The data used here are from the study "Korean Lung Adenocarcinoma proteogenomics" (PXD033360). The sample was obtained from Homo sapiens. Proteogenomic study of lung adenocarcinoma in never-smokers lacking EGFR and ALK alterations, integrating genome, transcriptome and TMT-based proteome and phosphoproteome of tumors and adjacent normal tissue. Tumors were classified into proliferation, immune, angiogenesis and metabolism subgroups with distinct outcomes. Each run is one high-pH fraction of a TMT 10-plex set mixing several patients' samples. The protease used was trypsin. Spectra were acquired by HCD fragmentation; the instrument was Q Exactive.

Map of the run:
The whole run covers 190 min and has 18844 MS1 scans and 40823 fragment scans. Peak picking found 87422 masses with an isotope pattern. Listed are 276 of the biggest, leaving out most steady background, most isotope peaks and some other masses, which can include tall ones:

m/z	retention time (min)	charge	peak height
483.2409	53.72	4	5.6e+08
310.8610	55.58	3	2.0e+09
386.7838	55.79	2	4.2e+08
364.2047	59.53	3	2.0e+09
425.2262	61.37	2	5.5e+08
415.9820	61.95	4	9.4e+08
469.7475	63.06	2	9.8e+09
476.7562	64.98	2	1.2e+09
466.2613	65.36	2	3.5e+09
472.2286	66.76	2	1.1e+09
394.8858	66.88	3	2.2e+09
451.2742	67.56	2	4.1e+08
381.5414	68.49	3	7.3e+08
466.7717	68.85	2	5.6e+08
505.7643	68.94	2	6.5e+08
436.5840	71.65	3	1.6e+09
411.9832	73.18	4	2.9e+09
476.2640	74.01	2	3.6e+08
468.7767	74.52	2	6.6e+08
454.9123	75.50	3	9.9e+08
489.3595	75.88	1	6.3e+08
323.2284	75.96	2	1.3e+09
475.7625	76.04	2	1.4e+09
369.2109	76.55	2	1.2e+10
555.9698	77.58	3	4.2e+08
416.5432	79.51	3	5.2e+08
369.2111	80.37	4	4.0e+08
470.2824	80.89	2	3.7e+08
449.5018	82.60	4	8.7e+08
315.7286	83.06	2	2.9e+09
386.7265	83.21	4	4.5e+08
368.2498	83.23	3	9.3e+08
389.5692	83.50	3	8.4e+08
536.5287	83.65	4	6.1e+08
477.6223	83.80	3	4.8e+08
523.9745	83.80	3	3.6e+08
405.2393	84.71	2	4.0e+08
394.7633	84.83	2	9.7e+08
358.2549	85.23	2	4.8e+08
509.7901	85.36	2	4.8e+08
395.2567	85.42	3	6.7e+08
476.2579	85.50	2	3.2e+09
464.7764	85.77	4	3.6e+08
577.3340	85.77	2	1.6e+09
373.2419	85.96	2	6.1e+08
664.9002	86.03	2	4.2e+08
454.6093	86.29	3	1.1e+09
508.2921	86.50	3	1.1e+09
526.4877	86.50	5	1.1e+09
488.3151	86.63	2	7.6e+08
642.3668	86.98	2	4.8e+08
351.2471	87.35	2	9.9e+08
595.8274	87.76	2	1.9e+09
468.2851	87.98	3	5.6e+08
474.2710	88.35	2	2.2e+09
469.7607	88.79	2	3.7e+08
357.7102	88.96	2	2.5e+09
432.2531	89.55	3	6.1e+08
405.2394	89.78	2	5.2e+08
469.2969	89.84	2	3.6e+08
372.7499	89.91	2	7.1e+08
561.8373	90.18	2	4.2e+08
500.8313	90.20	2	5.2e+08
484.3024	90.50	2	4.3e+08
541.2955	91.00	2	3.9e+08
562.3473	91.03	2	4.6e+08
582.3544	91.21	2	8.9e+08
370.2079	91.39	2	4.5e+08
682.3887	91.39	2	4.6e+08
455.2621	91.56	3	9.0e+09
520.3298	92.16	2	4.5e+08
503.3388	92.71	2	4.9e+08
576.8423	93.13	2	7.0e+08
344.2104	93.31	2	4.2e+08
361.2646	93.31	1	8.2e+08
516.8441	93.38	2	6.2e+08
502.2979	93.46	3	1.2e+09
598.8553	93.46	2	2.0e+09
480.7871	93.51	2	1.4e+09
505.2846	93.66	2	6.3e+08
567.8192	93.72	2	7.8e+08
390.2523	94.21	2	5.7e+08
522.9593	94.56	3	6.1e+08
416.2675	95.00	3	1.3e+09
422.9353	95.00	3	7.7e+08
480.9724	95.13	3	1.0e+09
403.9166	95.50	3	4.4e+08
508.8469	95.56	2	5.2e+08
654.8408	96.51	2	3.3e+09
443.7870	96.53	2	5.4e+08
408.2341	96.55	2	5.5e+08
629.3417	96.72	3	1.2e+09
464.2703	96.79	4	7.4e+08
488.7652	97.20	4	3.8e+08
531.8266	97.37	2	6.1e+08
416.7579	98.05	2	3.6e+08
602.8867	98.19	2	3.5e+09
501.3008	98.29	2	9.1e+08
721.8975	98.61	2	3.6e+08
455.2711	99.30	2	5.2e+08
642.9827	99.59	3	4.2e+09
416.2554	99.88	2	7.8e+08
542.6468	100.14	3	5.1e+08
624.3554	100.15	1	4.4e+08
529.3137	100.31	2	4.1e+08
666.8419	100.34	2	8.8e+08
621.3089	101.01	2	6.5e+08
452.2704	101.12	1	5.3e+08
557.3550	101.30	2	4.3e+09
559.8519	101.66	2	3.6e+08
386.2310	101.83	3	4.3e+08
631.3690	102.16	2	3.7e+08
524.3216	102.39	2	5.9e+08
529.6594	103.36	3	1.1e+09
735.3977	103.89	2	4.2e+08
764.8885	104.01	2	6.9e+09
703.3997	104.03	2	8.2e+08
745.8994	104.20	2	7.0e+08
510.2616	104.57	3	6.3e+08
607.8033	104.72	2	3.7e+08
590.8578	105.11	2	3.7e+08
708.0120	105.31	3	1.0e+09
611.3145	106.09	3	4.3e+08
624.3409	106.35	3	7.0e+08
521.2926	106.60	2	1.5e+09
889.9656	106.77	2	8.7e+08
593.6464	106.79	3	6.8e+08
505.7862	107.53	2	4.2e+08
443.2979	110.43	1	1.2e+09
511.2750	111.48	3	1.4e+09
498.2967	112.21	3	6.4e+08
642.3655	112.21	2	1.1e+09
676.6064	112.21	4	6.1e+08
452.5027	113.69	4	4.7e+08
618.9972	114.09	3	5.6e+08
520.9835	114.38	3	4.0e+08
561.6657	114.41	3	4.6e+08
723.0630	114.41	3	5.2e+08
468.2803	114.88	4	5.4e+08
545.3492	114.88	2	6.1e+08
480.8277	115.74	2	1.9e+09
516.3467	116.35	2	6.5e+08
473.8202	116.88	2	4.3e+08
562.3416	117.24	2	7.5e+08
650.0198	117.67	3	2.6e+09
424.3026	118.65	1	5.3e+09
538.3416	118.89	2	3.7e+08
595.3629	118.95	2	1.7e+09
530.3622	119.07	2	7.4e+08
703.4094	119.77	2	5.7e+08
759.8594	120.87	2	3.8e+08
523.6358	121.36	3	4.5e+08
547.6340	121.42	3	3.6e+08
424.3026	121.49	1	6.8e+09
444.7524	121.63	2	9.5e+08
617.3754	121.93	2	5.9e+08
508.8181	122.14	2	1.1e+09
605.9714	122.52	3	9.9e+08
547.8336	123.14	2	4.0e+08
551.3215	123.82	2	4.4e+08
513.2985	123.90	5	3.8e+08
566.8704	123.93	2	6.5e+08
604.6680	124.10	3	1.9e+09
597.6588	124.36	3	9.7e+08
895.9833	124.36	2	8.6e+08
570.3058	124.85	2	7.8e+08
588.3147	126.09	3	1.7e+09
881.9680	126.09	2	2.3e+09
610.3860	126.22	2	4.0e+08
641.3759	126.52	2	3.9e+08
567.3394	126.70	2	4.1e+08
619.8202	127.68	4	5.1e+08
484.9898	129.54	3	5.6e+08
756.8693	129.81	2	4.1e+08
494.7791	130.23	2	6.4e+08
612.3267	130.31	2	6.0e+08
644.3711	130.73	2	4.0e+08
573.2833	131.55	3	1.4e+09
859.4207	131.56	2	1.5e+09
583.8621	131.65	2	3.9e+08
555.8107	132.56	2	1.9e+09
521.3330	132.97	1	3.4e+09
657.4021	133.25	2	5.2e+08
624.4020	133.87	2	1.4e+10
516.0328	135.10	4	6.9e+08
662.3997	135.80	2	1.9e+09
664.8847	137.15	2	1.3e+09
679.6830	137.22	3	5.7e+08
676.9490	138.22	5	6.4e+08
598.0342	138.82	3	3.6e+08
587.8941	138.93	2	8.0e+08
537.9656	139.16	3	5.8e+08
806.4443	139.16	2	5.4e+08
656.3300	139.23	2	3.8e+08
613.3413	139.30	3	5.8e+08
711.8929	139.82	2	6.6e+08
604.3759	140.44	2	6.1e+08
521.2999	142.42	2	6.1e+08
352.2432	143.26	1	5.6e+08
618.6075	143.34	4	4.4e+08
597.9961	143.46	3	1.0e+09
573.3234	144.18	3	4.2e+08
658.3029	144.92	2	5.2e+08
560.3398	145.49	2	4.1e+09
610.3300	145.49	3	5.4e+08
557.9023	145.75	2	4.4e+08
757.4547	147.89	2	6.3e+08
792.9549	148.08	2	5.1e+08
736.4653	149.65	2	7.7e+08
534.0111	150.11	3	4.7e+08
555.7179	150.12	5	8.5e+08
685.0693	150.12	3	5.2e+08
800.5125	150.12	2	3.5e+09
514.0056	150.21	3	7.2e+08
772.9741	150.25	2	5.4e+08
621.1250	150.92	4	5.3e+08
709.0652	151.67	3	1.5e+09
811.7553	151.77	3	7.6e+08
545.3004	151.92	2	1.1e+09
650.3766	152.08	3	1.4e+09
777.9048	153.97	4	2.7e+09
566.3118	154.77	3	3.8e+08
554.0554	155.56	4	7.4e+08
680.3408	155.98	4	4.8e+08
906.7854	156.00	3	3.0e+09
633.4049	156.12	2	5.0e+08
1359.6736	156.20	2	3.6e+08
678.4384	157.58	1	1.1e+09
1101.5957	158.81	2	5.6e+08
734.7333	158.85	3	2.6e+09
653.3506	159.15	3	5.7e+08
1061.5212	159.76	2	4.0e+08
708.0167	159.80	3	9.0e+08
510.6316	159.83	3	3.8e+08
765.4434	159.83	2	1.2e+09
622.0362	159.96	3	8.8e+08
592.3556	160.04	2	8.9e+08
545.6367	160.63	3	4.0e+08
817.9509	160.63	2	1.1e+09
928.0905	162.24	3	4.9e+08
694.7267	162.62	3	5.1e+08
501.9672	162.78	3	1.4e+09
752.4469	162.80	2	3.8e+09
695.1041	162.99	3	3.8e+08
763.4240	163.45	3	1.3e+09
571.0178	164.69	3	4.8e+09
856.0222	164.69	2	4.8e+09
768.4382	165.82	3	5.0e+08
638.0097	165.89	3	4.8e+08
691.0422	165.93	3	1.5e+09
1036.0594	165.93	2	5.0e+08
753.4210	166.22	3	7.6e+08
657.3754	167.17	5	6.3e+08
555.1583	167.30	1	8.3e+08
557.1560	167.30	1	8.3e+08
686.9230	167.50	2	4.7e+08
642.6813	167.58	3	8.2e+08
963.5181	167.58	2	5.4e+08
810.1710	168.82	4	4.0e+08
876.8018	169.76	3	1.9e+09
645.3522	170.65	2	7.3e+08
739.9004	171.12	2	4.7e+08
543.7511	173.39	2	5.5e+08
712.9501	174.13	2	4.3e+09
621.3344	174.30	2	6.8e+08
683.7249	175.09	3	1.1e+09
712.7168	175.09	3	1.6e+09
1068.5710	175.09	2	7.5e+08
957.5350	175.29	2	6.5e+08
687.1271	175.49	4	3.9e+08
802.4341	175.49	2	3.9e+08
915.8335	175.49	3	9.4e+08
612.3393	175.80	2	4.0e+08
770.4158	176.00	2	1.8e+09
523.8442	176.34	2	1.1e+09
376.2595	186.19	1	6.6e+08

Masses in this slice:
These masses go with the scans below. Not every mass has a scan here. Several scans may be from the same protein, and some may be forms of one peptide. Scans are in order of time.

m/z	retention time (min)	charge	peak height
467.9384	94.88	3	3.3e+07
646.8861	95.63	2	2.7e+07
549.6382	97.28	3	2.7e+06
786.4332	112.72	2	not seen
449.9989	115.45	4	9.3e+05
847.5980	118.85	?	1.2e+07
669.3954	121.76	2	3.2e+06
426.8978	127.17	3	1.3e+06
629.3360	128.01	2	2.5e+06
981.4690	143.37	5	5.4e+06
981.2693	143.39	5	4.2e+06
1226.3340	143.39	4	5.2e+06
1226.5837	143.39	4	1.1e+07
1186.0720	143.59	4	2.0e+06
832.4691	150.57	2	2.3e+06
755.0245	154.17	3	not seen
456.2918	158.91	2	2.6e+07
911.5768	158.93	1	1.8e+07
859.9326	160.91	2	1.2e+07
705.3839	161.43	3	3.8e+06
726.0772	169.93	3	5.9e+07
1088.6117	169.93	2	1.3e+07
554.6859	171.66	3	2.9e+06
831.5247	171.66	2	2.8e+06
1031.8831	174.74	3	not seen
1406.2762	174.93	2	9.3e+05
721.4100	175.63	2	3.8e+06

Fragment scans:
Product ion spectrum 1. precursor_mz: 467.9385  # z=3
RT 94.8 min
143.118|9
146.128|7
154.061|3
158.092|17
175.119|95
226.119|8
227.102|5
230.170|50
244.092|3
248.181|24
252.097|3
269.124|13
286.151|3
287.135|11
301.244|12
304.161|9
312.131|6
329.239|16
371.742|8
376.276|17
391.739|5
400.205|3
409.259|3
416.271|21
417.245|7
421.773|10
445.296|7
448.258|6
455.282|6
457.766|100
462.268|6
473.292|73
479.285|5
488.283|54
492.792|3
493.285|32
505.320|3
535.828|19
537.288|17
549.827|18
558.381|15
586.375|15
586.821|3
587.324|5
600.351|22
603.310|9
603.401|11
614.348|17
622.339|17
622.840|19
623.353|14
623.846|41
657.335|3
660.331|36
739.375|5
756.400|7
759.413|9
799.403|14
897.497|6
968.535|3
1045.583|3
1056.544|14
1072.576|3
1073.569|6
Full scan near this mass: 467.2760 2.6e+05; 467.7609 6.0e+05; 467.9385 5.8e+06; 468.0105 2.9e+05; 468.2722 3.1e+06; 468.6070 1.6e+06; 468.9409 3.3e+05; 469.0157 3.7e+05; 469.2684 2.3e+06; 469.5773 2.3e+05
Interpreted peaks: y1 at 175.119, y2 at 304.161, y3 at 417.245, y4 at 488.283, y5 at 603.310, y6 at 660.331, y10 at 1073.569, y10^2 at 537.288, b1 at 329.239, b2 at 416.271, b3 at 473.292, b4 at 586.375, b5^2 at 371.742, b7^2 at 457.766, b8^2 at 493.285, b9^2 at 549.827, b10^2 at 614.348, y1-17 at 158.092, y2-18 at 286.151, y2-17 at 287.135, y7-17 at 799.403, y7-17^2 at 400.205, y10-17 at 1056.544, b3-18 at 455.282, b6-17^2 at 391.739, b7-17 at 897.497, b8-17 at 968.535, a1 at 301.244, a3 at 445.296, a4 at 558.381, internal GDA at 244.092, cleaved tag at 230.170
Plausible peptides:
- (tmt)-VSGIRGDALER: 0.99
From: Microfibril-associated glycoprotein 4 (MFAP4, P55083)

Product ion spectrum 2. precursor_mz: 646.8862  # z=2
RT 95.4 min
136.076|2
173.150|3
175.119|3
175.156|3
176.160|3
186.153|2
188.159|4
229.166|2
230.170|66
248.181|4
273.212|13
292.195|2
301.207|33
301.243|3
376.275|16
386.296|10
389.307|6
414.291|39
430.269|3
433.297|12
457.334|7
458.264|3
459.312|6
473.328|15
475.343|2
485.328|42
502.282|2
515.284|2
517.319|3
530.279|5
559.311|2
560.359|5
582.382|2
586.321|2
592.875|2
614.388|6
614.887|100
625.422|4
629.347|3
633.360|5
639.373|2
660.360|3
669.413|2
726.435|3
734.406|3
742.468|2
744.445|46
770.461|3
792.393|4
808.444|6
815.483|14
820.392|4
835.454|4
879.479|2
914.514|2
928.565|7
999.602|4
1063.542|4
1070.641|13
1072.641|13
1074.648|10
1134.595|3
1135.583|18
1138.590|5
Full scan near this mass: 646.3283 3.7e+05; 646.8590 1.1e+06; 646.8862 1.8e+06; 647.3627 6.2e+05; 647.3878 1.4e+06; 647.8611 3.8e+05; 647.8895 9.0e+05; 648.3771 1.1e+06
Interpreted peaks: y1 at 376.275, y5 at 879.479, b1 at 301.207, b2 at 414.291, b5 at 770.461, y2-64 at 459.312, y5-64 at 815.483, y6-64 at 928.565, a1 at 273.212, a2 at 386.296, a5 at 742.468, prec-64^2 at 614.887, cleaved tag at 230.170
Plausible peptides:
- (tmt)-ALNLEM(ox)K(tmt): 0.25
- (tmt)-ALQVM(ox)EK(tmt): 0.05
- something else: 0.70
More than one peptide fits the precursor and some of the fragments.
From: WD repeat-containing protein 87 (WDR87, Q6ZQQ6), if the peptide is right

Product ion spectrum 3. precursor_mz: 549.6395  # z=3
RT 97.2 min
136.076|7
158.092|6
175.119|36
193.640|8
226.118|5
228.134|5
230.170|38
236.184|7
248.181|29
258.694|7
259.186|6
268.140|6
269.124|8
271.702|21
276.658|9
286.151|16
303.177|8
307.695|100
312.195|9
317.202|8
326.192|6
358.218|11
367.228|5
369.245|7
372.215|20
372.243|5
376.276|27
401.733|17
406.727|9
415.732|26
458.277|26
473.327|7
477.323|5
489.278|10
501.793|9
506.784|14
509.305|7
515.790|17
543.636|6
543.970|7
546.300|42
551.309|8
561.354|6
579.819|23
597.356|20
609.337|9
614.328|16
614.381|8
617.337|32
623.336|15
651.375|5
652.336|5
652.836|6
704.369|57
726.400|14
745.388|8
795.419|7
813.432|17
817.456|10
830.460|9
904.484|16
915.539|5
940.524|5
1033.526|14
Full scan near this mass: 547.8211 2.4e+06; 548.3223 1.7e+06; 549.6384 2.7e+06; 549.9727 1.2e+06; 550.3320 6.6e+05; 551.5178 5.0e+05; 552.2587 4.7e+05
Interpreted peaks: y1 at 175.119, y2 at 303.177, y4 at 489.278, y5 at 546.300, y6 at 617.337, y7 at 704.369, y8 at 817.456, y9 at 904.484, y10 at 1033.526, b1^2 at 193.640, b3 at 614.381, b3^2 at 307.695, b4^2 at 372.215, b5 at 830.460, b5^2 at 415.732, b7^2 at 515.790, b8^2 at 551.309, b9^2 at 579.819, b10^2 at 623.336, y1-17 at 158.092, y2-17 at 286.151, b3-17 at 597.356, b4-17 at 726.400, b5-17 at 813.432, b5-18^2 at 406.727, b7-18^2 at 506.784, b10-18^2 at 614.328, prec-18^3 at 543.636, internal VQ at 228.134, cleaved tag at 230.170, prec-18^3+i at 543.970
Plausible peptides:
- (tmt)-RLDESLSAGSVQR: 0.99
From: Anosmin-1 (ANOS1, P23352)

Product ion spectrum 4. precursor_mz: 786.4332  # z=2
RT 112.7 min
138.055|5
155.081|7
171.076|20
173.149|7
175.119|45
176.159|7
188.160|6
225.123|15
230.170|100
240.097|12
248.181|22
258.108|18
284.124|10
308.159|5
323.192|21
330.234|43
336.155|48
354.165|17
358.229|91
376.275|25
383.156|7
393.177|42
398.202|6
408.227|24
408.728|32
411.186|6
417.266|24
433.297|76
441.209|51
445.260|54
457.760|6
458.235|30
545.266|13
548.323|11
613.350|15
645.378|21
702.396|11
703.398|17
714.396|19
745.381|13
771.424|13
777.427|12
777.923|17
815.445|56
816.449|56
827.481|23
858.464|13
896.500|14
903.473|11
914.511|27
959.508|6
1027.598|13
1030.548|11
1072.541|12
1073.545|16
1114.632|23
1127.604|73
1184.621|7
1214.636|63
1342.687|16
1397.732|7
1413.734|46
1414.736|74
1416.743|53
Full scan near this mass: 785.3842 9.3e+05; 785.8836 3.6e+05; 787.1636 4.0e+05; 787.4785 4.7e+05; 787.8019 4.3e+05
Interpreted peaks: y1 at 175.119, y4 at 458.235, y5 at 545.266, y7 at 745.381, y8 at 858.464, y9 at 959.508, y10 at 1030.548, y11 at 1127.604, y12 at 1214.636, b1 at 358.229, b2 at 445.260, b4 at 613.350, b5 at 714.396, b6 at 827.481, b7 at 914.511, b8 at 1027.598, b9 at 1114.632, b12 at 1397.732, y4-17 at 441.209, b7-18 at 896.500, a1 at 330.234, a2 at 417.266, prec-18^2 at 777.427, prec-17^2 at 777.923, internal PG at 155.081, internal PGE at 284.124, cleaved tag at 230.170
Plausible peptides:
- (tmt)-QSPATLSLSPGER: 0.99
From: Immunoglobulin kappa variable 3D-7 (IGKV3D-7, A0A0C4DH55) (or a close relative)

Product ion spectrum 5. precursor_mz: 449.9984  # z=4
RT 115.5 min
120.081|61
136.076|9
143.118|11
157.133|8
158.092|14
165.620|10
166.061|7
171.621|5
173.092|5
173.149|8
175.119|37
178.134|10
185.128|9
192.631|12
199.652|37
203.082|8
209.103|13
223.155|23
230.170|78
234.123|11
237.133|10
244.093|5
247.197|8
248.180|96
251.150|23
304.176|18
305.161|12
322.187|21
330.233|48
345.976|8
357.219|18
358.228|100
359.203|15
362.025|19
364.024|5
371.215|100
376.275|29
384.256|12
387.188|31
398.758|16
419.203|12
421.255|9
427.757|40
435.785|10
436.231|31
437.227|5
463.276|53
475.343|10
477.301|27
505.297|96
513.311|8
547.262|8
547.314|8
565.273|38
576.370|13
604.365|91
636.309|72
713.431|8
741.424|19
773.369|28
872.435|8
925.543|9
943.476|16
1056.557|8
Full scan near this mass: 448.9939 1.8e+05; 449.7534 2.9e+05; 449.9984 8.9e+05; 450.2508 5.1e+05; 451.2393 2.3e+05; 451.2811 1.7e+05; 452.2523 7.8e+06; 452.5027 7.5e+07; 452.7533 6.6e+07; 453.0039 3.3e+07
Interpreted peaks: y1 at 175.119, y2 at 322.187, y3 at 436.231, y4 at 565.273, y5 at 636.309, y6 at 773.369, y6^2 at 387.188, y7 at 872.435, y8 at 943.476, y9 at 1056.557, b1 at 358.228, b2 at 505.297, b3 at 604.365, b4 at 741.424, b4^2 at 371.215, b5^2 at 427.757, b6 at 925.543, b6^2 at 463.276, y1-17 at 158.092, y2-18 at 304.176, y2-17 at 305.161, y3-17 at 419.203, y4-18 at 547.262, a1 at 330.233, a2 at 477.301, a3 at 576.370, a4 at 713.431, internal LA-28 at 157.133, internal LA at 185.128, internal HA at 209.103, internal HL-28 at 223.155, internal VH at 237.133, internal EN at 244.093, internal HL at 251.150, internal VHLA at 421.255, imm. F at 120.081, cleaved tag at 230.170
Plausible peptides:
- (tmt)-QFVHLAVHAENFR: 0.99
From: TBC1 domain family member 24 (TBC1D24, Q9ULP9)

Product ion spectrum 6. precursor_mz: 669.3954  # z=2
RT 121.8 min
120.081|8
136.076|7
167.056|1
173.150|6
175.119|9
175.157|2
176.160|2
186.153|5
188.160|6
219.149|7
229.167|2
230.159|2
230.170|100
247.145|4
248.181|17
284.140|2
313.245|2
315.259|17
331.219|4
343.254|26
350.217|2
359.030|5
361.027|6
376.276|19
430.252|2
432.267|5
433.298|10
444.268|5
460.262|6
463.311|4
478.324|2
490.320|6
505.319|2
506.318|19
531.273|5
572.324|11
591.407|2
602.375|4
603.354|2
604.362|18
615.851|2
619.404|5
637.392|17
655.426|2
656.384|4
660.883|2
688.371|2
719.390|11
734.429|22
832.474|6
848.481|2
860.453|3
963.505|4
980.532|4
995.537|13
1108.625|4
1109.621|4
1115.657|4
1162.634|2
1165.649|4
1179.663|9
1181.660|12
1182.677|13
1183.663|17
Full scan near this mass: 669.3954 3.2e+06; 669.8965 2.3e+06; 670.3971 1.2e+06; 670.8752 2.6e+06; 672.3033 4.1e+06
Interpreted peaks: y1 at 376.276, y2 at 490.320, y3 at 604.362, y4 at 719.390, y5 at 832.474, y6 at 995.537, b1 at 343.254, b2 at 506.318, b3 at 619.404, b4 at 734.429, a1 at 315.259, a2 at 478.324, a3 at 591.407, prec-17^2 at 660.883, imm. Y at 136.076, cleaved tag at 230.170
Plausible peptides:
- (tmt)-LYLDNNK(tmt): 0.99
From: Lumican (LUM, P51884)

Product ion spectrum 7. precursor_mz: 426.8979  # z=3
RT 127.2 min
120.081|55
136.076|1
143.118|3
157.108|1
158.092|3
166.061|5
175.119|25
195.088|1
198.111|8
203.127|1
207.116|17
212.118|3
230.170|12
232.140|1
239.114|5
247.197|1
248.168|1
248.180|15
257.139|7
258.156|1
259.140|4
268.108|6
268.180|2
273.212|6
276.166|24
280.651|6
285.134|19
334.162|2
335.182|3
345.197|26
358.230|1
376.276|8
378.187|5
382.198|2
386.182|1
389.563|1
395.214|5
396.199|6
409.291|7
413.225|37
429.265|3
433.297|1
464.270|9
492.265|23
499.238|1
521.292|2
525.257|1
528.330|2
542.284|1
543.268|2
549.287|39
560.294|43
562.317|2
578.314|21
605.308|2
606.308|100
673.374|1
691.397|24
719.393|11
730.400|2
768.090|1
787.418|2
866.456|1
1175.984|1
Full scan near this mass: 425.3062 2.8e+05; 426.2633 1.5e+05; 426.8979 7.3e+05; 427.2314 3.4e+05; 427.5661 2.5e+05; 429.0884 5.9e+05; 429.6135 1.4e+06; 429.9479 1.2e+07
Interpreted peaks: y1 at 175.119, y2 at 276.166, y3 at 413.225, y3^2 at 207.116, y4 at 560.294, y4^2 at 280.651, y5 at 673.374, y6 at 730.400, y7 at 787.418, b1 at 345.197, b2 at 492.265, b3 at 549.287, b4 at 606.308, b5 at 719.393, b6 at 866.456, y1-18 at 157.108, y1-17 at 158.092, y2-18 at 258.156, y2-17 at 259.140, y3-18 at 395.214, y3-17 at 396.199, y3-18^2 at 198.111, y4-18 at 542.284, y4-17 at 543.268, a2 at 464.270, a3 at 521.292, a4 at 578.314, a5 at 691.397, internal HT at 239.114, internal FH-28 at 257.139, internal FH at 285.134, internal FHT at 386.182, imm. F at 120.081, cleaved tag at 230.170
Plausible peptides:
- (tmt)-DFGGIFHTR: 0.99
From: Protease-associated domain-containing protein 1 (PRADC1, Q9BSG0)

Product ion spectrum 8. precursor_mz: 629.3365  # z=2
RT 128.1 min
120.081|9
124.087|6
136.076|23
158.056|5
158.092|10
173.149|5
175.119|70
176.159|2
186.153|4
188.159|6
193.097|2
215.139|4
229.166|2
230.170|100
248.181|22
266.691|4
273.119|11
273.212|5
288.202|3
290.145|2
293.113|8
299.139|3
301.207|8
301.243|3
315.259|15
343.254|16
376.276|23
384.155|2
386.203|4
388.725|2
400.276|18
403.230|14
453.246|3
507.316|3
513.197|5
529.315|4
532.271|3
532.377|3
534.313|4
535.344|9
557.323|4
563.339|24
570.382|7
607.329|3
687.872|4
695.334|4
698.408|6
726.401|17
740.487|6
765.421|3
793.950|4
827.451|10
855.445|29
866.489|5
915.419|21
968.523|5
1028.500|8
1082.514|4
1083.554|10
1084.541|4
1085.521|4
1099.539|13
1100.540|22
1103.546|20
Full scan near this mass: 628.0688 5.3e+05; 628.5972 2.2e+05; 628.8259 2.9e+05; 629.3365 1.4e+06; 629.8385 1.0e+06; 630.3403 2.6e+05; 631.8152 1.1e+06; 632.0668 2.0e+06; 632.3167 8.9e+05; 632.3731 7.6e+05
Interpreted peaks: y1 at 175.119, y2 at 290.145, y3 at 403.230, y4 at 532.271, y5 at 695.334, y7 at 915.419, b1 at 343.254, b2 at 400.276, b3 at 563.339, b4 at 726.401, b5 at 855.445, b6 at 968.523, b7 at 1083.554, y1-17 at 158.092, y2-17 at 273.119, y3-17 at 386.203, a1 at 315.259, a3 at 535.344, a4 at 698.408, a5 at 827.451, internal YE at 293.113, internal GYY at 384.155, internal GYYE at 513.197, imm. Y at 136.076, cleaved tag at 230.170
Plausible peptides:
- (tmt)-IGYYEIDR: 0.99
From: Serine/threonine-protein kinase SIK3 (SIK3, Q9Y2K2)

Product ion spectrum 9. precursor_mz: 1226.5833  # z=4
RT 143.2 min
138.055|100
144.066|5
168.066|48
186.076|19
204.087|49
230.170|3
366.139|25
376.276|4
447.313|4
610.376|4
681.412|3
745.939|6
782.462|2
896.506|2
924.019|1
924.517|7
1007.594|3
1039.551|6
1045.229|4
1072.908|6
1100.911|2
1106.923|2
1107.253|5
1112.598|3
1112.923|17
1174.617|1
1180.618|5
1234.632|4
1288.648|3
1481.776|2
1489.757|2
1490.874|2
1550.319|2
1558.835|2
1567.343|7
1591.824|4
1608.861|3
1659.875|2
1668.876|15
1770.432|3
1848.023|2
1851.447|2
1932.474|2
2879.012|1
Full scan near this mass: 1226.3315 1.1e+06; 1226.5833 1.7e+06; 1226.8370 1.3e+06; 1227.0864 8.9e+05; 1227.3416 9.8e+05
Interpreted peaks: y1 at 376.276, y2 at 447.313, y3 at 610.376, y4 at 681.412, y5 at 782.462, y6 at 896.506, b4 at 1007.594, b8 at 1490.874, b8^2 at 745.939, b11 at 1848.023, b11^2 at 924.517, HexNAc fragment at 138.055, HexNAc fragment at 144.066, HexNAc-2H2O at 168.066, HexNAc-H2O at 186.076, HexNAc at 204.087, HexHexNAc at 366.139, Y0^3 at 1045.229, Y1^3 at 1112.923, Y2^3 at 1180.618, Y3^3 at 1234.632, Y4^3 at 1288.648, Y0^2 at 1567.343, Y1^2 at 1668.876, Y2^2 at 1770.432, Y3^2 at 1851.447, Y4^2 at 1932.474, cleaved tag at 230.170
Plausible peptides:
- (tmt)-QK(tmt)YELRVDLEDFENNTAYAK(tmt) plus an N-glycan near 1769 Da; its composition is open, taking the precursor as the M+1 isotope peak: 0.90
From: Microfibril-associated glycoprotein 4 (MFAP4, P55083)

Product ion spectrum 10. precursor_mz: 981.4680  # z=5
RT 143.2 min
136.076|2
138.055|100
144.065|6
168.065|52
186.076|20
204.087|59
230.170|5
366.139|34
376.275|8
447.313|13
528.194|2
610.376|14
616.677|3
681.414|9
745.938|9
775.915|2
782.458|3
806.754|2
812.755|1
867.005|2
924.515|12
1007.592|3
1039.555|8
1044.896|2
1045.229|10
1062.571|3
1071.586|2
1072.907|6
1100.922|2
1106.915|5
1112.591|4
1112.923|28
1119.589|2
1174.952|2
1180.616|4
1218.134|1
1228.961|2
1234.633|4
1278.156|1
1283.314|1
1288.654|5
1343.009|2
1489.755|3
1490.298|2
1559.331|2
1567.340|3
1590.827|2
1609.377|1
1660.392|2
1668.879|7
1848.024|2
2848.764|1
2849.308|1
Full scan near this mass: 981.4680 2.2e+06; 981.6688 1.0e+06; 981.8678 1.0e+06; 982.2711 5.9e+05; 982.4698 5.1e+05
Interpreted peaks: y1 at 376.275, y2 at 447.313, y3 at 610.376, y4 at 681.414, y5 at 782.458, b4 at 1007.592, b8^2 at 745.938, b10^2 at 867.005, b11 at 1848.024, b11^2 at 924.515, b11^3 at 616.677, b13^2 at 1062.571, b14^2 at 1119.589, b16-18^2 at 1218.134, HexNAc fragment at 138.055, HexNAc fragment at 144.065, HexNAc-2H2O at 168.065, HexNAc-H2O at 186.076, HexNAc at 204.087, HexHexNAc at 366.139, Hex2HexNAc at 528.194, Y0^3 at 1045.229, Y1^3 at 1112.923, Y2^3 at 1180.616, Y3^3 at 1234.633, Y4^3 at 1288.654, Y0^2 at 1567.340, Y1^2 at 1668.879, imm. Y at 136.076, cleaved tag at 230.170
Plausible peptides:
- (tmt)-QK(tmt)YELRVDLEDFENNTAYAK(tmt) with an N-glycan of about 1769 Da, composition not settled, taking the precursor as the M+1 isotope peak: 0.90
From: Microfibril-associated glycoprotein 4 (MFAP4, P55083)

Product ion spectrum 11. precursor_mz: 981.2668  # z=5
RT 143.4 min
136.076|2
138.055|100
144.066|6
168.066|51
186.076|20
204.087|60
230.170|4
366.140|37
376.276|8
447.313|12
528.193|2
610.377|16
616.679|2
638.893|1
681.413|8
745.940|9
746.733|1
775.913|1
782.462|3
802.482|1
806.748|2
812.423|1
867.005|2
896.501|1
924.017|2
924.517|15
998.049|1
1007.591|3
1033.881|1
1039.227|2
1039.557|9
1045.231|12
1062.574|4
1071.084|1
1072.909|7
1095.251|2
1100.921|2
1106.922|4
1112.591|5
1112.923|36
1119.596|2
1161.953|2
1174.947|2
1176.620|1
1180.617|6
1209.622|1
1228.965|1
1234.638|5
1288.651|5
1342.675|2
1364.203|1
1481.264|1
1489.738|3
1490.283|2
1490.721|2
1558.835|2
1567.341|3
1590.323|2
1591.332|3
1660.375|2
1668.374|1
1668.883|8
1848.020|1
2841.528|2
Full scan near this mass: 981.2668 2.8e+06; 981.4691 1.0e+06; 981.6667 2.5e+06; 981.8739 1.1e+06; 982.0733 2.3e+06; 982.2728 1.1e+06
Interpreted peaks: y1 at 376.276, y2 at 447.313, y3 at 610.377, y4 at 681.413, y5 at 782.462, y6 at 896.501, b4 at 1007.591, b6^2 at 638.893, b8^2 at 745.940, b9^2 at 802.482, b10^2 at 867.005, b11 at 1848.020, b11^2 at 924.517, b11^3 at 616.679, b12^2 at 998.049, b13^2 at 1062.574, b14^2 at 1119.596, b14^3 at 746.733, b15^2 at 1176.620, HexNAc fragment at 138.055, HexNAc fragment at 144.066, HexNAc-2H2O at 168.066, HexNAc-H2O at 186.076, HexNAc at 204.087, HexHexNAc at 366.140, Hex2HexNAc at 528.193, Y0^3 at 1045.231, Y1^3 at 1112.923, Y2^3 at 1180.617, Y3^3 at 1234.638, Y4^3 at 1288.651, Y5^3 at 1342.675, Y0^2 at 1567.341, Y1^2 at 1668.883, imm. Y at 136.076, cleaved tag at 230.170
Plausible peptides:
- (tmt)-QK(tmt)YELRVDLEDFEN(HexNAc4Hex5Fuc1)NTAYAK(tmt): 0.90
From: Microfibril-associated glycoprotein 4 (MFAP4, P55083)

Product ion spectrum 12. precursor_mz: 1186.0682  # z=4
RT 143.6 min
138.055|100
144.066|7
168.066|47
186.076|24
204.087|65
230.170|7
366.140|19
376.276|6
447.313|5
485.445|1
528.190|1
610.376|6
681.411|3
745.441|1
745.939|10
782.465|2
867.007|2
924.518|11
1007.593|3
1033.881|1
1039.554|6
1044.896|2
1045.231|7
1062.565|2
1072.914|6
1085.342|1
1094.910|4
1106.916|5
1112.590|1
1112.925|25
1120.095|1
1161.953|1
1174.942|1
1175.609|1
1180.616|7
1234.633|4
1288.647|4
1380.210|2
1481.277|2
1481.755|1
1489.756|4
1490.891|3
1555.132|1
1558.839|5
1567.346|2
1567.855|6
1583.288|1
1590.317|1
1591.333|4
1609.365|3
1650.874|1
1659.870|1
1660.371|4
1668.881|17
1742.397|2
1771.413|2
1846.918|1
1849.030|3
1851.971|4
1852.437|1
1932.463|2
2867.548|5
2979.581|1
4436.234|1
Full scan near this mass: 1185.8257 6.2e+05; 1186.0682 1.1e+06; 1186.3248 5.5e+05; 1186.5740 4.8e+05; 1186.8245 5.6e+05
Interpreted peaks: y1 at 376.276, y2 at 447.313, y3 at 610.376, y4 at 681.411, y5 at 782.465, b4 at 1007.593, b8 at 1490.891, b8^2 at 745.939, b10^2 at 867.007, b11^2 at 924.518, b13^2 at 1062.565, y19-17^2 at 1380.210, HexNAc fragment at 138.055, HexNAc fragment at 144.066, HexNAc-2H2O at 168.066, HexNAc-H2O at 186.076, HexNAc at 204.087, HexHexNAc at 366.140, Hex2HexNAc at 528.190, Y0^3 at 1045.231, Y1^3 at 1112.925, Y2^3 at 1180.616, Y3^3 at 1234.633, Y4^3 at 1288.647, Y0^2 at 1567.346, Y1^2 at 1668.881, Y4^2 at 1932.463, cleaved tag at 230.170, Y0^2+i at 1567.855
Plausible peptides:
- (tmt)-QK(tmt)YELRVDLEDFENNTAYAK(tmt) with an N-glycan of about 1607 Da, composition not settled, taking the precursor as the M+1 isotope peak: 0.90
From: Microfibril-associated glycoprotein 4 (MFAP4, P55083)

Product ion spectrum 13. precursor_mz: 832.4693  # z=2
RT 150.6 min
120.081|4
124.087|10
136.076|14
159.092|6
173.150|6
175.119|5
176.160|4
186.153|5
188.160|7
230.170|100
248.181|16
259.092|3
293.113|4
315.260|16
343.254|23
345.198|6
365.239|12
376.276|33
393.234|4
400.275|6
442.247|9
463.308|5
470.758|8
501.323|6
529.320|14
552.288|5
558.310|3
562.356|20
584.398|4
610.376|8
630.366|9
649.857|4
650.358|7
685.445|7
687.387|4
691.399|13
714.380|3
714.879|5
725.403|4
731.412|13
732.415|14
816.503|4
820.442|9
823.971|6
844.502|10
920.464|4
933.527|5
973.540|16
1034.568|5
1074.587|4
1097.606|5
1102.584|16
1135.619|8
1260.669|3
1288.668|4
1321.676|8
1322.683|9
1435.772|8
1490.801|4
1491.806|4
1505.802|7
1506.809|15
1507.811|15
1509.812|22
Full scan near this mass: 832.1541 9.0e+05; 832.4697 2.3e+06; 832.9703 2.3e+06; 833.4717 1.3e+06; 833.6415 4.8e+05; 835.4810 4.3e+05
Interpreted peaks: y1 at 376.276, y2 at 562.356, y3 at 691.399, y4 at 820.442, y5 at 933.527, y6 at 1034.568, y7 at 1135.619, y9 at 1321.676, b1 at 343.254, b2 at 400.275, b3 at 529.320, b4 at 630.366, b5 at 731.412, b6 at 844.502, b7 at 973.540, b8 at 1102.584, b9 at 1288.668, a1 at 315.260, a3 at 501.323, a6 at 816.503, a8 at 1074.587, a9 at 1260.669, imm. W at 159.092, cleaved tag at 230.170, y9+i at 1322.683
Plausible peptides:
- (tmt)-LGETTLEEWK(tmt): 0.99
From: TRPM8 channel-associated factor 1 (TCAF1, Q9Y4C2)

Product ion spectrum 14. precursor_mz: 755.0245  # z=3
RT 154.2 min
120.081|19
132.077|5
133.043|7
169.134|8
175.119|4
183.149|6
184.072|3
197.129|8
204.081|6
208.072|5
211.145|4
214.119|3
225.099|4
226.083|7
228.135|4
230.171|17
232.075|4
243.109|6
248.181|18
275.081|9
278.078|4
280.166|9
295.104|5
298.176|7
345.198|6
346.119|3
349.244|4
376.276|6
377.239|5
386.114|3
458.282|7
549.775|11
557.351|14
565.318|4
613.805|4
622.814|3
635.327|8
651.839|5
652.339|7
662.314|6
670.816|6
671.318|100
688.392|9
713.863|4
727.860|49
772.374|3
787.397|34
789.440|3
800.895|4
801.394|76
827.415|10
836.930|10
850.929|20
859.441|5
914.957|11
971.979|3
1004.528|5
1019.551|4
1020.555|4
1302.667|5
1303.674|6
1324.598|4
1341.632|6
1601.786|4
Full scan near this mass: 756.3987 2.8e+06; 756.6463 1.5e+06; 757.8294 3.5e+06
Interpreted peaks: b1 at 377.239, b3 at 565.318, b5 at 827.415, b7^2 at 549.775, b8^2 at 613.805, b9 at 1341.632, b9^2 at 671.318, b10^2 at 727.860, b11 at 1601.786, b11^2 at 801.394, b12^2 at 850.929, b13^2 at 914.957, b14^2 at 971.979, b9-17 at 1324.598, b9-18^2 at 662.314, a1 at 349.244, internal C(cam)A-28 at 204.081, internal VQ at 228.135, internal C(cam)A at 232.075, internal QN at 243.109, internal NC(cam) at 275.081, internal NC(cam)A at 346.119, imm. F at 120.081, imm. C(cam) at 133.043, cleaved tag at 230.171
Plausible peptides:
- (tmt)-FSTFDRDQDLFVQNC(cam)AA: 0.99
From: Microfibril-associated glycoprotein 4 (MFAP4, P55083)

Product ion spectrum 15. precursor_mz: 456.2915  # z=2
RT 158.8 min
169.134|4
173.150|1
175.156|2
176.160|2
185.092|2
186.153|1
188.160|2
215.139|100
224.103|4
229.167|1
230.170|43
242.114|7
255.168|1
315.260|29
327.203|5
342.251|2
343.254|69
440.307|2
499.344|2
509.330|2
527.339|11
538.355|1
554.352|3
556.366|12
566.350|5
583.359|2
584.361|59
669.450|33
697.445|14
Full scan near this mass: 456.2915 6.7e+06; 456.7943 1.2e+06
Interpreted peaks: y2 at 215.139, b1 at 343.254, b2 at 440.307, b3 at 527.339, b4 at 584.361, b5 at 697.445, b3-18 at 509.330, b4-18 at 566.350, a1 at 315.260, a3 at 499.344, a4 at 556.366, a5 at 669.450, internal PS at 185.092, internal PSG-18 at 224.103, internal PSG at 242.114, cleaved tag at 230.170
Plausible peptides:
- (tmt)-LPSGLPV: 0.95
From: Lumican (LUM, P51884)

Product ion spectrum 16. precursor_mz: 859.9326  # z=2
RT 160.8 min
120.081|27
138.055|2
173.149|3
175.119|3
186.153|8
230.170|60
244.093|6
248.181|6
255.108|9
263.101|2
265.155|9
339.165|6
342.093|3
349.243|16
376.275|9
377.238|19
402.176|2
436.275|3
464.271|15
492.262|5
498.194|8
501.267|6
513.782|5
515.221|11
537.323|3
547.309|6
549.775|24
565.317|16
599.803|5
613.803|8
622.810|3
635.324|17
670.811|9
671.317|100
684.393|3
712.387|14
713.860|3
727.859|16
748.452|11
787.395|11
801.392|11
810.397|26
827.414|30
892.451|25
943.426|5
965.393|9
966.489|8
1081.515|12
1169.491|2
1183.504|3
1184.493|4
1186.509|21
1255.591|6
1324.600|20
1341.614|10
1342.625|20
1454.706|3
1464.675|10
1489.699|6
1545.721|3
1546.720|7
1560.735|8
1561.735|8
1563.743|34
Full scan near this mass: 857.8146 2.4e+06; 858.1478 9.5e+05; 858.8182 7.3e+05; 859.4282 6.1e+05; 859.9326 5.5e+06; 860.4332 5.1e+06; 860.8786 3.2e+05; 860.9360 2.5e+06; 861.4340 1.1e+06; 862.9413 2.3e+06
Compared with scan 14, this peptide measures about 544.20 Da lighter. The peaks in common include scan 14's b1, b3, b5, b7^2, b8^2, b9^2, b10^2 and b11^2.
Interpreted peaks: y2 at 265.155, y7 at 892.451, y10 at 1255.591, y11 at 1342.625, b1 at 377.238, b2 at 464.271, b3 at 565.317, b4 at 712.387, b5 at 827.414, b6^2 at 492.262, b7^2 at 549.775, b8^2 at 613.803, b9^2 at 671.317, b10 at 1454.706, b10^2 at 727.859, b11^2 at 801.392, b3-18 at 547.309, b6-17 at 966.489, b7-17 at 1081.515, b9-17 at 1324.600, a1 at 349.243, a2 at 436.275, a3 at 537.323, a4 at 684.393, internal DQ at 244.093, internal FD at 263.101, internal DRDQ at 515.221, imm. F at 120.081, cleaved tag at 230.170
Plausible peptides:
- (tmt)-FSTFDRDQDLFV: 0.99
From: Microfibril-associated glycoprotein 4 (MFAP4, P55083)

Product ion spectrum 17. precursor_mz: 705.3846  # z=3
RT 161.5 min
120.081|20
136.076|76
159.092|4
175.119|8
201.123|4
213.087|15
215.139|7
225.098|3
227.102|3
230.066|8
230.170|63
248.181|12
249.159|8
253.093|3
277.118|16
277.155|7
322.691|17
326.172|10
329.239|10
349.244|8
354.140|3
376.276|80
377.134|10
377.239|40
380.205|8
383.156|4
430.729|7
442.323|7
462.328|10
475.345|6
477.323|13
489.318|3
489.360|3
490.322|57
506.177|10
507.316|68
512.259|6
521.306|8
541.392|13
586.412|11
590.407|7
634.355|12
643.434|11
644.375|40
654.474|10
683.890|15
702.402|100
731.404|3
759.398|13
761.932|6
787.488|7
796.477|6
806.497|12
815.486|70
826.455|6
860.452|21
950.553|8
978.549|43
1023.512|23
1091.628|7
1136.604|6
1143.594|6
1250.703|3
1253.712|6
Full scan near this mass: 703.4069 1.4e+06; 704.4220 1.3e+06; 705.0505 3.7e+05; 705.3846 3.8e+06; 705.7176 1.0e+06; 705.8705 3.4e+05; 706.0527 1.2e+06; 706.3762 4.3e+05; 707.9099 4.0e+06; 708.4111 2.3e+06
Interpreted peaks: y1 at 376.276, y2 at 507.316, y3 at 644.375, y3^2 at 322.691, y4 at 759.398, y4^2 at 380.205, y5 at 860.452, y5^2 at 430.729, y6 at 1023.512, y6^2 at 512.259, y7 at 1136.604, b1 at 377.239, b2 at 490.322, b4 at 702.402, b5 at 815.486, b6 at 978.549, b7 at 1091.628, a1 at 349.244, a2 at 462.328, a5 at 787.488, a6 at 950.553, internal PD at 213.087, internal DH-28 at 225.098, internal IY-28 at 249.159, internal DH at 253.093, internal IY at 277.155, internal IPD at 326.172, internal TDH at 354.140, imm. F at 120.081, imm. Y at 136.076, cleaved tag at 230.170
Plausible peptides:
- (tmt)-FIPDIYIYTDHMK(tmt): 0.99
From: RNA 3'-terminal phosphate cyclase-like protein (RCL1, Q9Y2P8)

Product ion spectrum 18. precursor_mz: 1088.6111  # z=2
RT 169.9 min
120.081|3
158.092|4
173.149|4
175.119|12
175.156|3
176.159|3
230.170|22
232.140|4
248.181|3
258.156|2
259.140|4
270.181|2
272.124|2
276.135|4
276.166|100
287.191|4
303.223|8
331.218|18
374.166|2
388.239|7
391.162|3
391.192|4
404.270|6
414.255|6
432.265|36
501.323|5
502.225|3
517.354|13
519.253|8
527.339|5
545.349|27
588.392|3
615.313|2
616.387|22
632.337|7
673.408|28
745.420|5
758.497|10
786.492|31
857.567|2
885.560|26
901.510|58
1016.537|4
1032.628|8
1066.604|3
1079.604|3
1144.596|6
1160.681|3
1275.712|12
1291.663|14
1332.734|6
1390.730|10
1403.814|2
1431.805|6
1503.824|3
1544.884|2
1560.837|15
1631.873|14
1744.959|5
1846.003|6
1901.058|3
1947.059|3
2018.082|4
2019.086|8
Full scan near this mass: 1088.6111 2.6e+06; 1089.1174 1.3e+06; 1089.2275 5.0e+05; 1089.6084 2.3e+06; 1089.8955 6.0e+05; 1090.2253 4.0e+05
Interpreted peaks: y1 at 175.119, y2 at 276.166, y3 at 391.192, y5 at 519.253, y6 at 632.337, y7 at 745.420, y9 at 901.510, y10 at 1016.537, y11 at 1144.596, y12 at 1291.663, y13 at 1390.730, y14 at 1503.824, y15 at 1560.837, y16 at 1631.873, y17 at 1744.959, y18 at 1846.003, b1 at 331.218, b2 at 432.265, b3 at 545.349, b4 at 616.387, b5 at 673.408, b6 at 786.492, b7 at 885.560, b8 at 1032.628, b9 at 1160.681, b10 at 1275.712, b11 at 1332.734, b12 at 1431.805, b13 at 1544.884, b17 at 1901.058, y1-17 at 158.092, y2-18 at 258.156, y2-17 at 259.140, y3-17 at 374.166, y5-17 at 502.225, y6-17 at 615.313, b2-18 at 414.255, b3-18 at 527.339, a1 at 303.223, a2 at 404.270, a3 at 517.354, a4 at 588.392, a6 at 758.497, a7 at 857.567, a12 at 1403.814, prec-18^2 at 1079.604, internal GLV at 270.181, internal DGV at 272.124, internal FQ at 276.135, internal FQD at 391.162, imm. F at 120.081, cleaved tag at 230.170
Plausible peptides:
- (tmt)-TTIAGLVFQDGVILGADTR: 0.99
From: Proteasome subunit beta type-10 (PSMB10, P40306)

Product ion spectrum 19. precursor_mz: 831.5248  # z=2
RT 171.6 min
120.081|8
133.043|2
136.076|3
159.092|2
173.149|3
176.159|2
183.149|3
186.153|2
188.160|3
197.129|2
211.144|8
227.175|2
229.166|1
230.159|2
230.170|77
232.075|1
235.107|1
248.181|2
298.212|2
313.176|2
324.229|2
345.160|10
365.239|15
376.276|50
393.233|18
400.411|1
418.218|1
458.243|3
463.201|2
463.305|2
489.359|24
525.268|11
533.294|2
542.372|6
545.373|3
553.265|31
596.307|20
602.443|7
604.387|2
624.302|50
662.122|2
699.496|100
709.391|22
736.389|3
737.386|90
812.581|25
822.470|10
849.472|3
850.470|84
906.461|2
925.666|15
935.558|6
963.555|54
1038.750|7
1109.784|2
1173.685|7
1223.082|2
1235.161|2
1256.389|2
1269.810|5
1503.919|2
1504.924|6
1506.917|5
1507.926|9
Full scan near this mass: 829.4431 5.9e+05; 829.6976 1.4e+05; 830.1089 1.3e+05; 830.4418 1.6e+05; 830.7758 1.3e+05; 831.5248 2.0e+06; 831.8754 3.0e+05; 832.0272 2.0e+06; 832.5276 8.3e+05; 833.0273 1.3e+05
Interpreted peaks: y1 at 376.276, y2 at 489.359, y3 at 602.443, y4 at 699.496, y5 at 812.581, y6 at 925.666, y7 at 1038.750, y8 at 1109.784, y9 at 1269.810, b1 at 393.233, b2 at 553.265, b3 at 624.302, b4 at 737.386, b5 at 850.470, b6 at 963.555, b8 at 1173.685, a1 at 365.239, a2 at 525.268, a3 at 596.307, a4 at 709.391, a5 at 822.470, a6 at 935.558, internal LP-28 at 183.149, internal LP at 211.144, internal LL at 227.175, internal C(cam)A at 232.075, internal ALL at 298.212, internal LLP at 324.229, internal C(cam)AL at 345.160, internal C(cam)ALL at 458.243, imm. C(cam) at 133.043, imm. Y at 136.076, cleaved tag at 230.170
Plausible peptides:
- (tmt)-YC(cam)ALLLPLLK(tmt): 0.99
From: Translation initiation factor eIF2B subunit epsilon (EIF2B5, Q13144)

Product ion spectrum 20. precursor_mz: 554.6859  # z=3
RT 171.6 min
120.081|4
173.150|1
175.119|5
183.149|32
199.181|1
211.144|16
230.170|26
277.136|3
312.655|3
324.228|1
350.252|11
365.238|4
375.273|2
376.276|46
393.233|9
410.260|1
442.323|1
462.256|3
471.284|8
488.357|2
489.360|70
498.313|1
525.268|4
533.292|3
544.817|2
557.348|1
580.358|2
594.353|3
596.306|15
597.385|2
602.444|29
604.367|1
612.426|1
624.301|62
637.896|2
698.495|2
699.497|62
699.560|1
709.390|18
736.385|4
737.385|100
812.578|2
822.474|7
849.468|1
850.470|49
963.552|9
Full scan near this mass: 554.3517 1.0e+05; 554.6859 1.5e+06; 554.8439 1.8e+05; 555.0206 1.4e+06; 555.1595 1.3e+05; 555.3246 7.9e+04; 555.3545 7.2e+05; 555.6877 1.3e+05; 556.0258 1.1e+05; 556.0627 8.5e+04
Same neutral mass as scan 19, in a different charge state and at about the same time. Shared peaks include that scan's b4, b5, b6, y1, y2, y3, y4 and y5.
Interpreted peaks: y1 at 376.276, y2 at 489.360, y3 at 602.444, y4 at 699.497, y4^2 at 350.252, y5 at 812.578, b1 at 393.233, b3 at 624.301, b4 at 737.385, b5 at 850.470, b6 at 963.552, a1 at 365.238, a2 at 525.268, a3 at 596.306, a4 at 709.390, a5 at 822.474, internal LP-28 at 183.149, internal LP at 211.144, internal LLP at 324.228, cleaved tag at 230.170
Plausible peptides:
- (tmt)-YC(cam)ALLLPLLK(tmt): 0.99
From: Translation initiation factor eIF2B subunit epsilon (EIF2B5, Q13144)

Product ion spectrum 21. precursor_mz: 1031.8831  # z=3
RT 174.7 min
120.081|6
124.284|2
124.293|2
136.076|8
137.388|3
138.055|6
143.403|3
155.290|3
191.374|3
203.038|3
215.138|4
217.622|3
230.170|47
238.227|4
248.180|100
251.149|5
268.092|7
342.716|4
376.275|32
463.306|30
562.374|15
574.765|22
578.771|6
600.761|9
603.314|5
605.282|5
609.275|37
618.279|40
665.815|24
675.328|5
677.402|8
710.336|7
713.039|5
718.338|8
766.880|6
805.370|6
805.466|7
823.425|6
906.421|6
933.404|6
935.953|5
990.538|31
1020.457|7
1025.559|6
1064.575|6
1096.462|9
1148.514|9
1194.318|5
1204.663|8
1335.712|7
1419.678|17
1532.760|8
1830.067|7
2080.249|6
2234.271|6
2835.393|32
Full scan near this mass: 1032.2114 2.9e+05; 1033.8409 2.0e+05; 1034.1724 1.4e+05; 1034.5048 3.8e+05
Interpreted peaks: y1 at 376.275, y2 at 463.306, y3 at 562.374, y4 at 677.402, y5 at 805.466, y7 at 990.538, y9 at 1204.663, y10 at 1335.712, b4 at 603.314, b5 at 718.338, b6 at 805.370, b7 at 906.421, b8 at 1020.457, b9 at 1148.514, b12 at 1419.678, b13 at 1532.760, cleaved tag at 230.170
Plausible peptides:
- (tmt)-GGC(cam)VDSTNQSLALLLMTLGQQDVSK(tmt): 0.99
From: RNA 3'-terminal phosphate cyclase-like protein (RCL1, Q9Y2P8)

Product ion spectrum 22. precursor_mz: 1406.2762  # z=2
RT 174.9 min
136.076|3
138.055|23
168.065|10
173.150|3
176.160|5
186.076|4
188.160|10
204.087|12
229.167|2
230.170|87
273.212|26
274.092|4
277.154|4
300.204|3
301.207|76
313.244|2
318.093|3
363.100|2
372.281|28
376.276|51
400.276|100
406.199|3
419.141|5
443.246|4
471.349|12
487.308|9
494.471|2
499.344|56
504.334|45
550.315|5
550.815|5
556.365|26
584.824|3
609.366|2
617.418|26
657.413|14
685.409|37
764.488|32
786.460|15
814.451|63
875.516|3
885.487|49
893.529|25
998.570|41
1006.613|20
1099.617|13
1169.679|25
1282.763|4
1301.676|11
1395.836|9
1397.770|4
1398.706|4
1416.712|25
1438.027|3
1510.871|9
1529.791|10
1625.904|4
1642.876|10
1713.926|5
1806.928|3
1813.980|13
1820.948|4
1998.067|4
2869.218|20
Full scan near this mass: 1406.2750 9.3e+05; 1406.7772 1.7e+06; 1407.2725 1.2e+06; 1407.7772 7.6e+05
Interpreted peaks: y1 at 376.276, y2 at 504.334, y3 at 617.418, y4 at 764.488, y5 at 893.529, y6 at 1006.613, y7 at 1169.679, y8 at 1282.763, y9 at 1395.836, y10 at 1510.871, y11 at 1625.904, y13 at 1813.980, b1 at 301.207, b2 at 400.276, b3 at 499.344, b4 at 556.365, b5 at 685.409, b6 at 814.451, b7 at 885.487, b8 at 998.570, b9 at 1099.617, b11 at 1301.676, b12 at 1416.712, b13 at 1529.791, b14 at 1642.876, y2-17 at 487.308, y5-18 at 875.516, b12-18 at 1398.706, a1 at 273.212, a2 at 372.281, a3 at 471.349, a5 at 657.413, a6 at 786.460, prec-17^2 at 1397.770, internal LY at 277.154, internal SDD at 318.093, internal YLE at 406.199, internal TSDD at 419.141, imm. Y at 136.076, cleaved tag at 230.170
Plausible peptides:
- (tmt)-AVVGEEALTSDDLLYLEFLQK(tmt): 0.99
From: V-type proton ATPase subunit B, brain isoform (ATP6V1B2, P21281)

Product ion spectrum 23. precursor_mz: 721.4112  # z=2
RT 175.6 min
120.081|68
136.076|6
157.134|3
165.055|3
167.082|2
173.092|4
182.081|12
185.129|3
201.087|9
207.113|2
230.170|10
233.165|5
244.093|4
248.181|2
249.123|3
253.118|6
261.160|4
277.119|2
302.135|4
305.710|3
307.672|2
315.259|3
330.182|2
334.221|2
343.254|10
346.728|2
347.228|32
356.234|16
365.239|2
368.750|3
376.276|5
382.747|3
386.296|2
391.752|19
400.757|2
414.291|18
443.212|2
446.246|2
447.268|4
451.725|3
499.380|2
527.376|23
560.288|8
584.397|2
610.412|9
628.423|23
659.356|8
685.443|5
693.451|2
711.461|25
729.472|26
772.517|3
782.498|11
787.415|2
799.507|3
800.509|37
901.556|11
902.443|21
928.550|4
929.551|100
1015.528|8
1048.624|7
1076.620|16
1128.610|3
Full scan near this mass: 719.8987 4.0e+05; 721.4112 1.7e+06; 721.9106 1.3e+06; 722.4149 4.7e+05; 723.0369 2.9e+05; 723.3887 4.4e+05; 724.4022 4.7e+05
Interpreted peaks: y1 at 182.081, y2 at 253.118, b1 at 343.254, b2 at 414.291, b3 at 527.376, b4 at 628.423, b5 at 729.472, b6 at 800.509, b7 at 929.551, b8 at 1076.620, b4-18 at 610.412, b5-18 at 711.461, b6-18 at 782.498, a1 at 315.259, a2 at 386.296, a3 at 499.380, a6 at 772.517, a7 at 901.556, a8 at 1048.624, internal AL-28 at 157.134, internal TA at 173.092, internal AL at 185.129, internal AE at 201.087, internal FL-28 at 233.165, internal EF-28 at 249.123, internal FL at 261.160, internal EF at 277.119, internal TAE at 302.135, imm. F at 120.081, imm. Y at 136.076, cleaved tag at 230.170
Plausible peptides:
- (tmt)-LALTTAEFLAY: 0.99
From: V-type proton ATPase subunit B, brain isoform (ATP6V1B2, P21281) (or a close relative)

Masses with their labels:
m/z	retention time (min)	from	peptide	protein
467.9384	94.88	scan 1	(tmt)-VSGIRGDALER	MFAP4
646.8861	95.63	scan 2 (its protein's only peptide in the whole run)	(tmt)-ALNLEM(ox)K(tmt) (only a guess)	WDR87, if the peptide is right (rests on one peptide)
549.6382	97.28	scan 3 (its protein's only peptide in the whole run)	(tmt)-RLDESLSAGSVQR	ANOS1 (rests on one peptide)
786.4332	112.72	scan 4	(tmt)-QSPATLSLSPGER	IGKV3D-7 (or a close relative)
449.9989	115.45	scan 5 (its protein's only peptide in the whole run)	(tmt)-QFVHLAVHAENFR	TBC1D24 (rests on one peptide)
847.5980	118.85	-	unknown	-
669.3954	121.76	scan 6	(tmt)-LYLDNNK(tmt)	LUM
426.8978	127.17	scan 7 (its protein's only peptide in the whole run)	(tmt)-DFGGIFHTR	PRADC1 (rests on one peptide)
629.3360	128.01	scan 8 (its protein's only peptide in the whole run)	(tmt)-IGYYEIDR	SIK3 (rests on one peptide)
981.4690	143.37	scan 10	(tmt)-QK(tmt)YELRVDLEDFENNTAYAK(tmt) plus an N-glycan near 1769 Da; its composition is open, taking the precursor as the M+1 isotope peak	MFAP4
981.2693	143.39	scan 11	(tmt)-QK(tmt)YELRVDLEDFEN(HexNAc4Hex5Fuc1)NTAYAK(tmt)	MFAP4
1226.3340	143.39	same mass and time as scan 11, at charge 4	(tmt)-QK(tmt)YELRVDLEDFEN(HexNAc4Hex5Fuc1)NTAYAK(tmt)	MFAP4
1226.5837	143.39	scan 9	(tmt)-QK(tmt)YELRVDLEDFENNTAYAK(tmt) plus an N-glycan near 1769 Da; its composition is open, taking the precursor as the M+1 isotope peak	MFAP4
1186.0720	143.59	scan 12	(tmt)-QK(tmt)YELRVDLEDFENNTAYAK(tmt) with an N-glycan of about 1607 Da, composition not settled, taking the precursor as the M+1 isotope peak	MFAP4
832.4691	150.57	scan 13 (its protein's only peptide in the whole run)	(tmt)-LGETTLEEWK(tmt)	TCAF1 (rests on one peptide)
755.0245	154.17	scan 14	(tmt)-FSTFDRDQDLFVQNC(cam)AA	MFAP4
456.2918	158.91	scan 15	(tmt)-LPSGLPV	LUM
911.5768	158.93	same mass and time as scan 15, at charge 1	(tmt)-LPSGLPV	LUM
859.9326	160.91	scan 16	(tmt)-FSTFDRDQDLFV	MFAP4
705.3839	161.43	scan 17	(tmt)-FIPDIYIYTDHMK(tmt)	RCL1
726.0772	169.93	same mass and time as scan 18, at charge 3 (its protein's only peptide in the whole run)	(tmt)-TTIAGLVFQDGVILGADTR	PSMB10 (rests on one peptide)
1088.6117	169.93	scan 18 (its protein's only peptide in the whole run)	(tmt)-TTIAGLVFQDGVILGADTR	PSMB10 (rests on one peptide)
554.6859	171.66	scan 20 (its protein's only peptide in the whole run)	(tmt)-YC(cam)ALLLPLLK(tmt)	EIF2B5 (rests on one peptide)
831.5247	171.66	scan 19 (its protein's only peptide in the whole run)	(tmt)-YC(cam)ALLLPLLK(tmt)	EIF2B5 (rests on one peptide)
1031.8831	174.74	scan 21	(tmt)-GGC(cam)VDSTNQSLALLLMTLGQQDVSK(tmt)	RCL1
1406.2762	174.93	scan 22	(tmt)-AVVGEEALTSDDLLYLEFLQK(tmt)	ATP6V1B2
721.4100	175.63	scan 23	(tmt)-LALTTAEFLAY	ATP6V1B2 (or a close relative)

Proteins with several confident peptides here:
- Scans 1, 9, 10, 11, 12, 14 and 16: 4 peptides of Microfibril-associated glycoprotein 4 (MFAP4, P55083). These scans cover residues 22-32, 124-143 and 185-201 of its 255 residues.
- Scans 6 and 15: 2 peptides of Lumican (LUM, P51884). These scans cover residues 199-205 and 210-216 of its 338 residues.
- Scans 17 and 21: 2 peptides of RNA 3'-terminal phosphate cyclase-like protein (RCL1, Q9Y2P8). These scans cover residues 219-231 and 290-314 of its 373 residues.
- Scans 22 and 23: 2 peptides of V-type proton ATPase subunit B, brain isoform (ATP6V1B2, P21281). These scans cover residues 277-287 and 437-457 of its 511 residues. 1 of the peptides could also come from a close relative.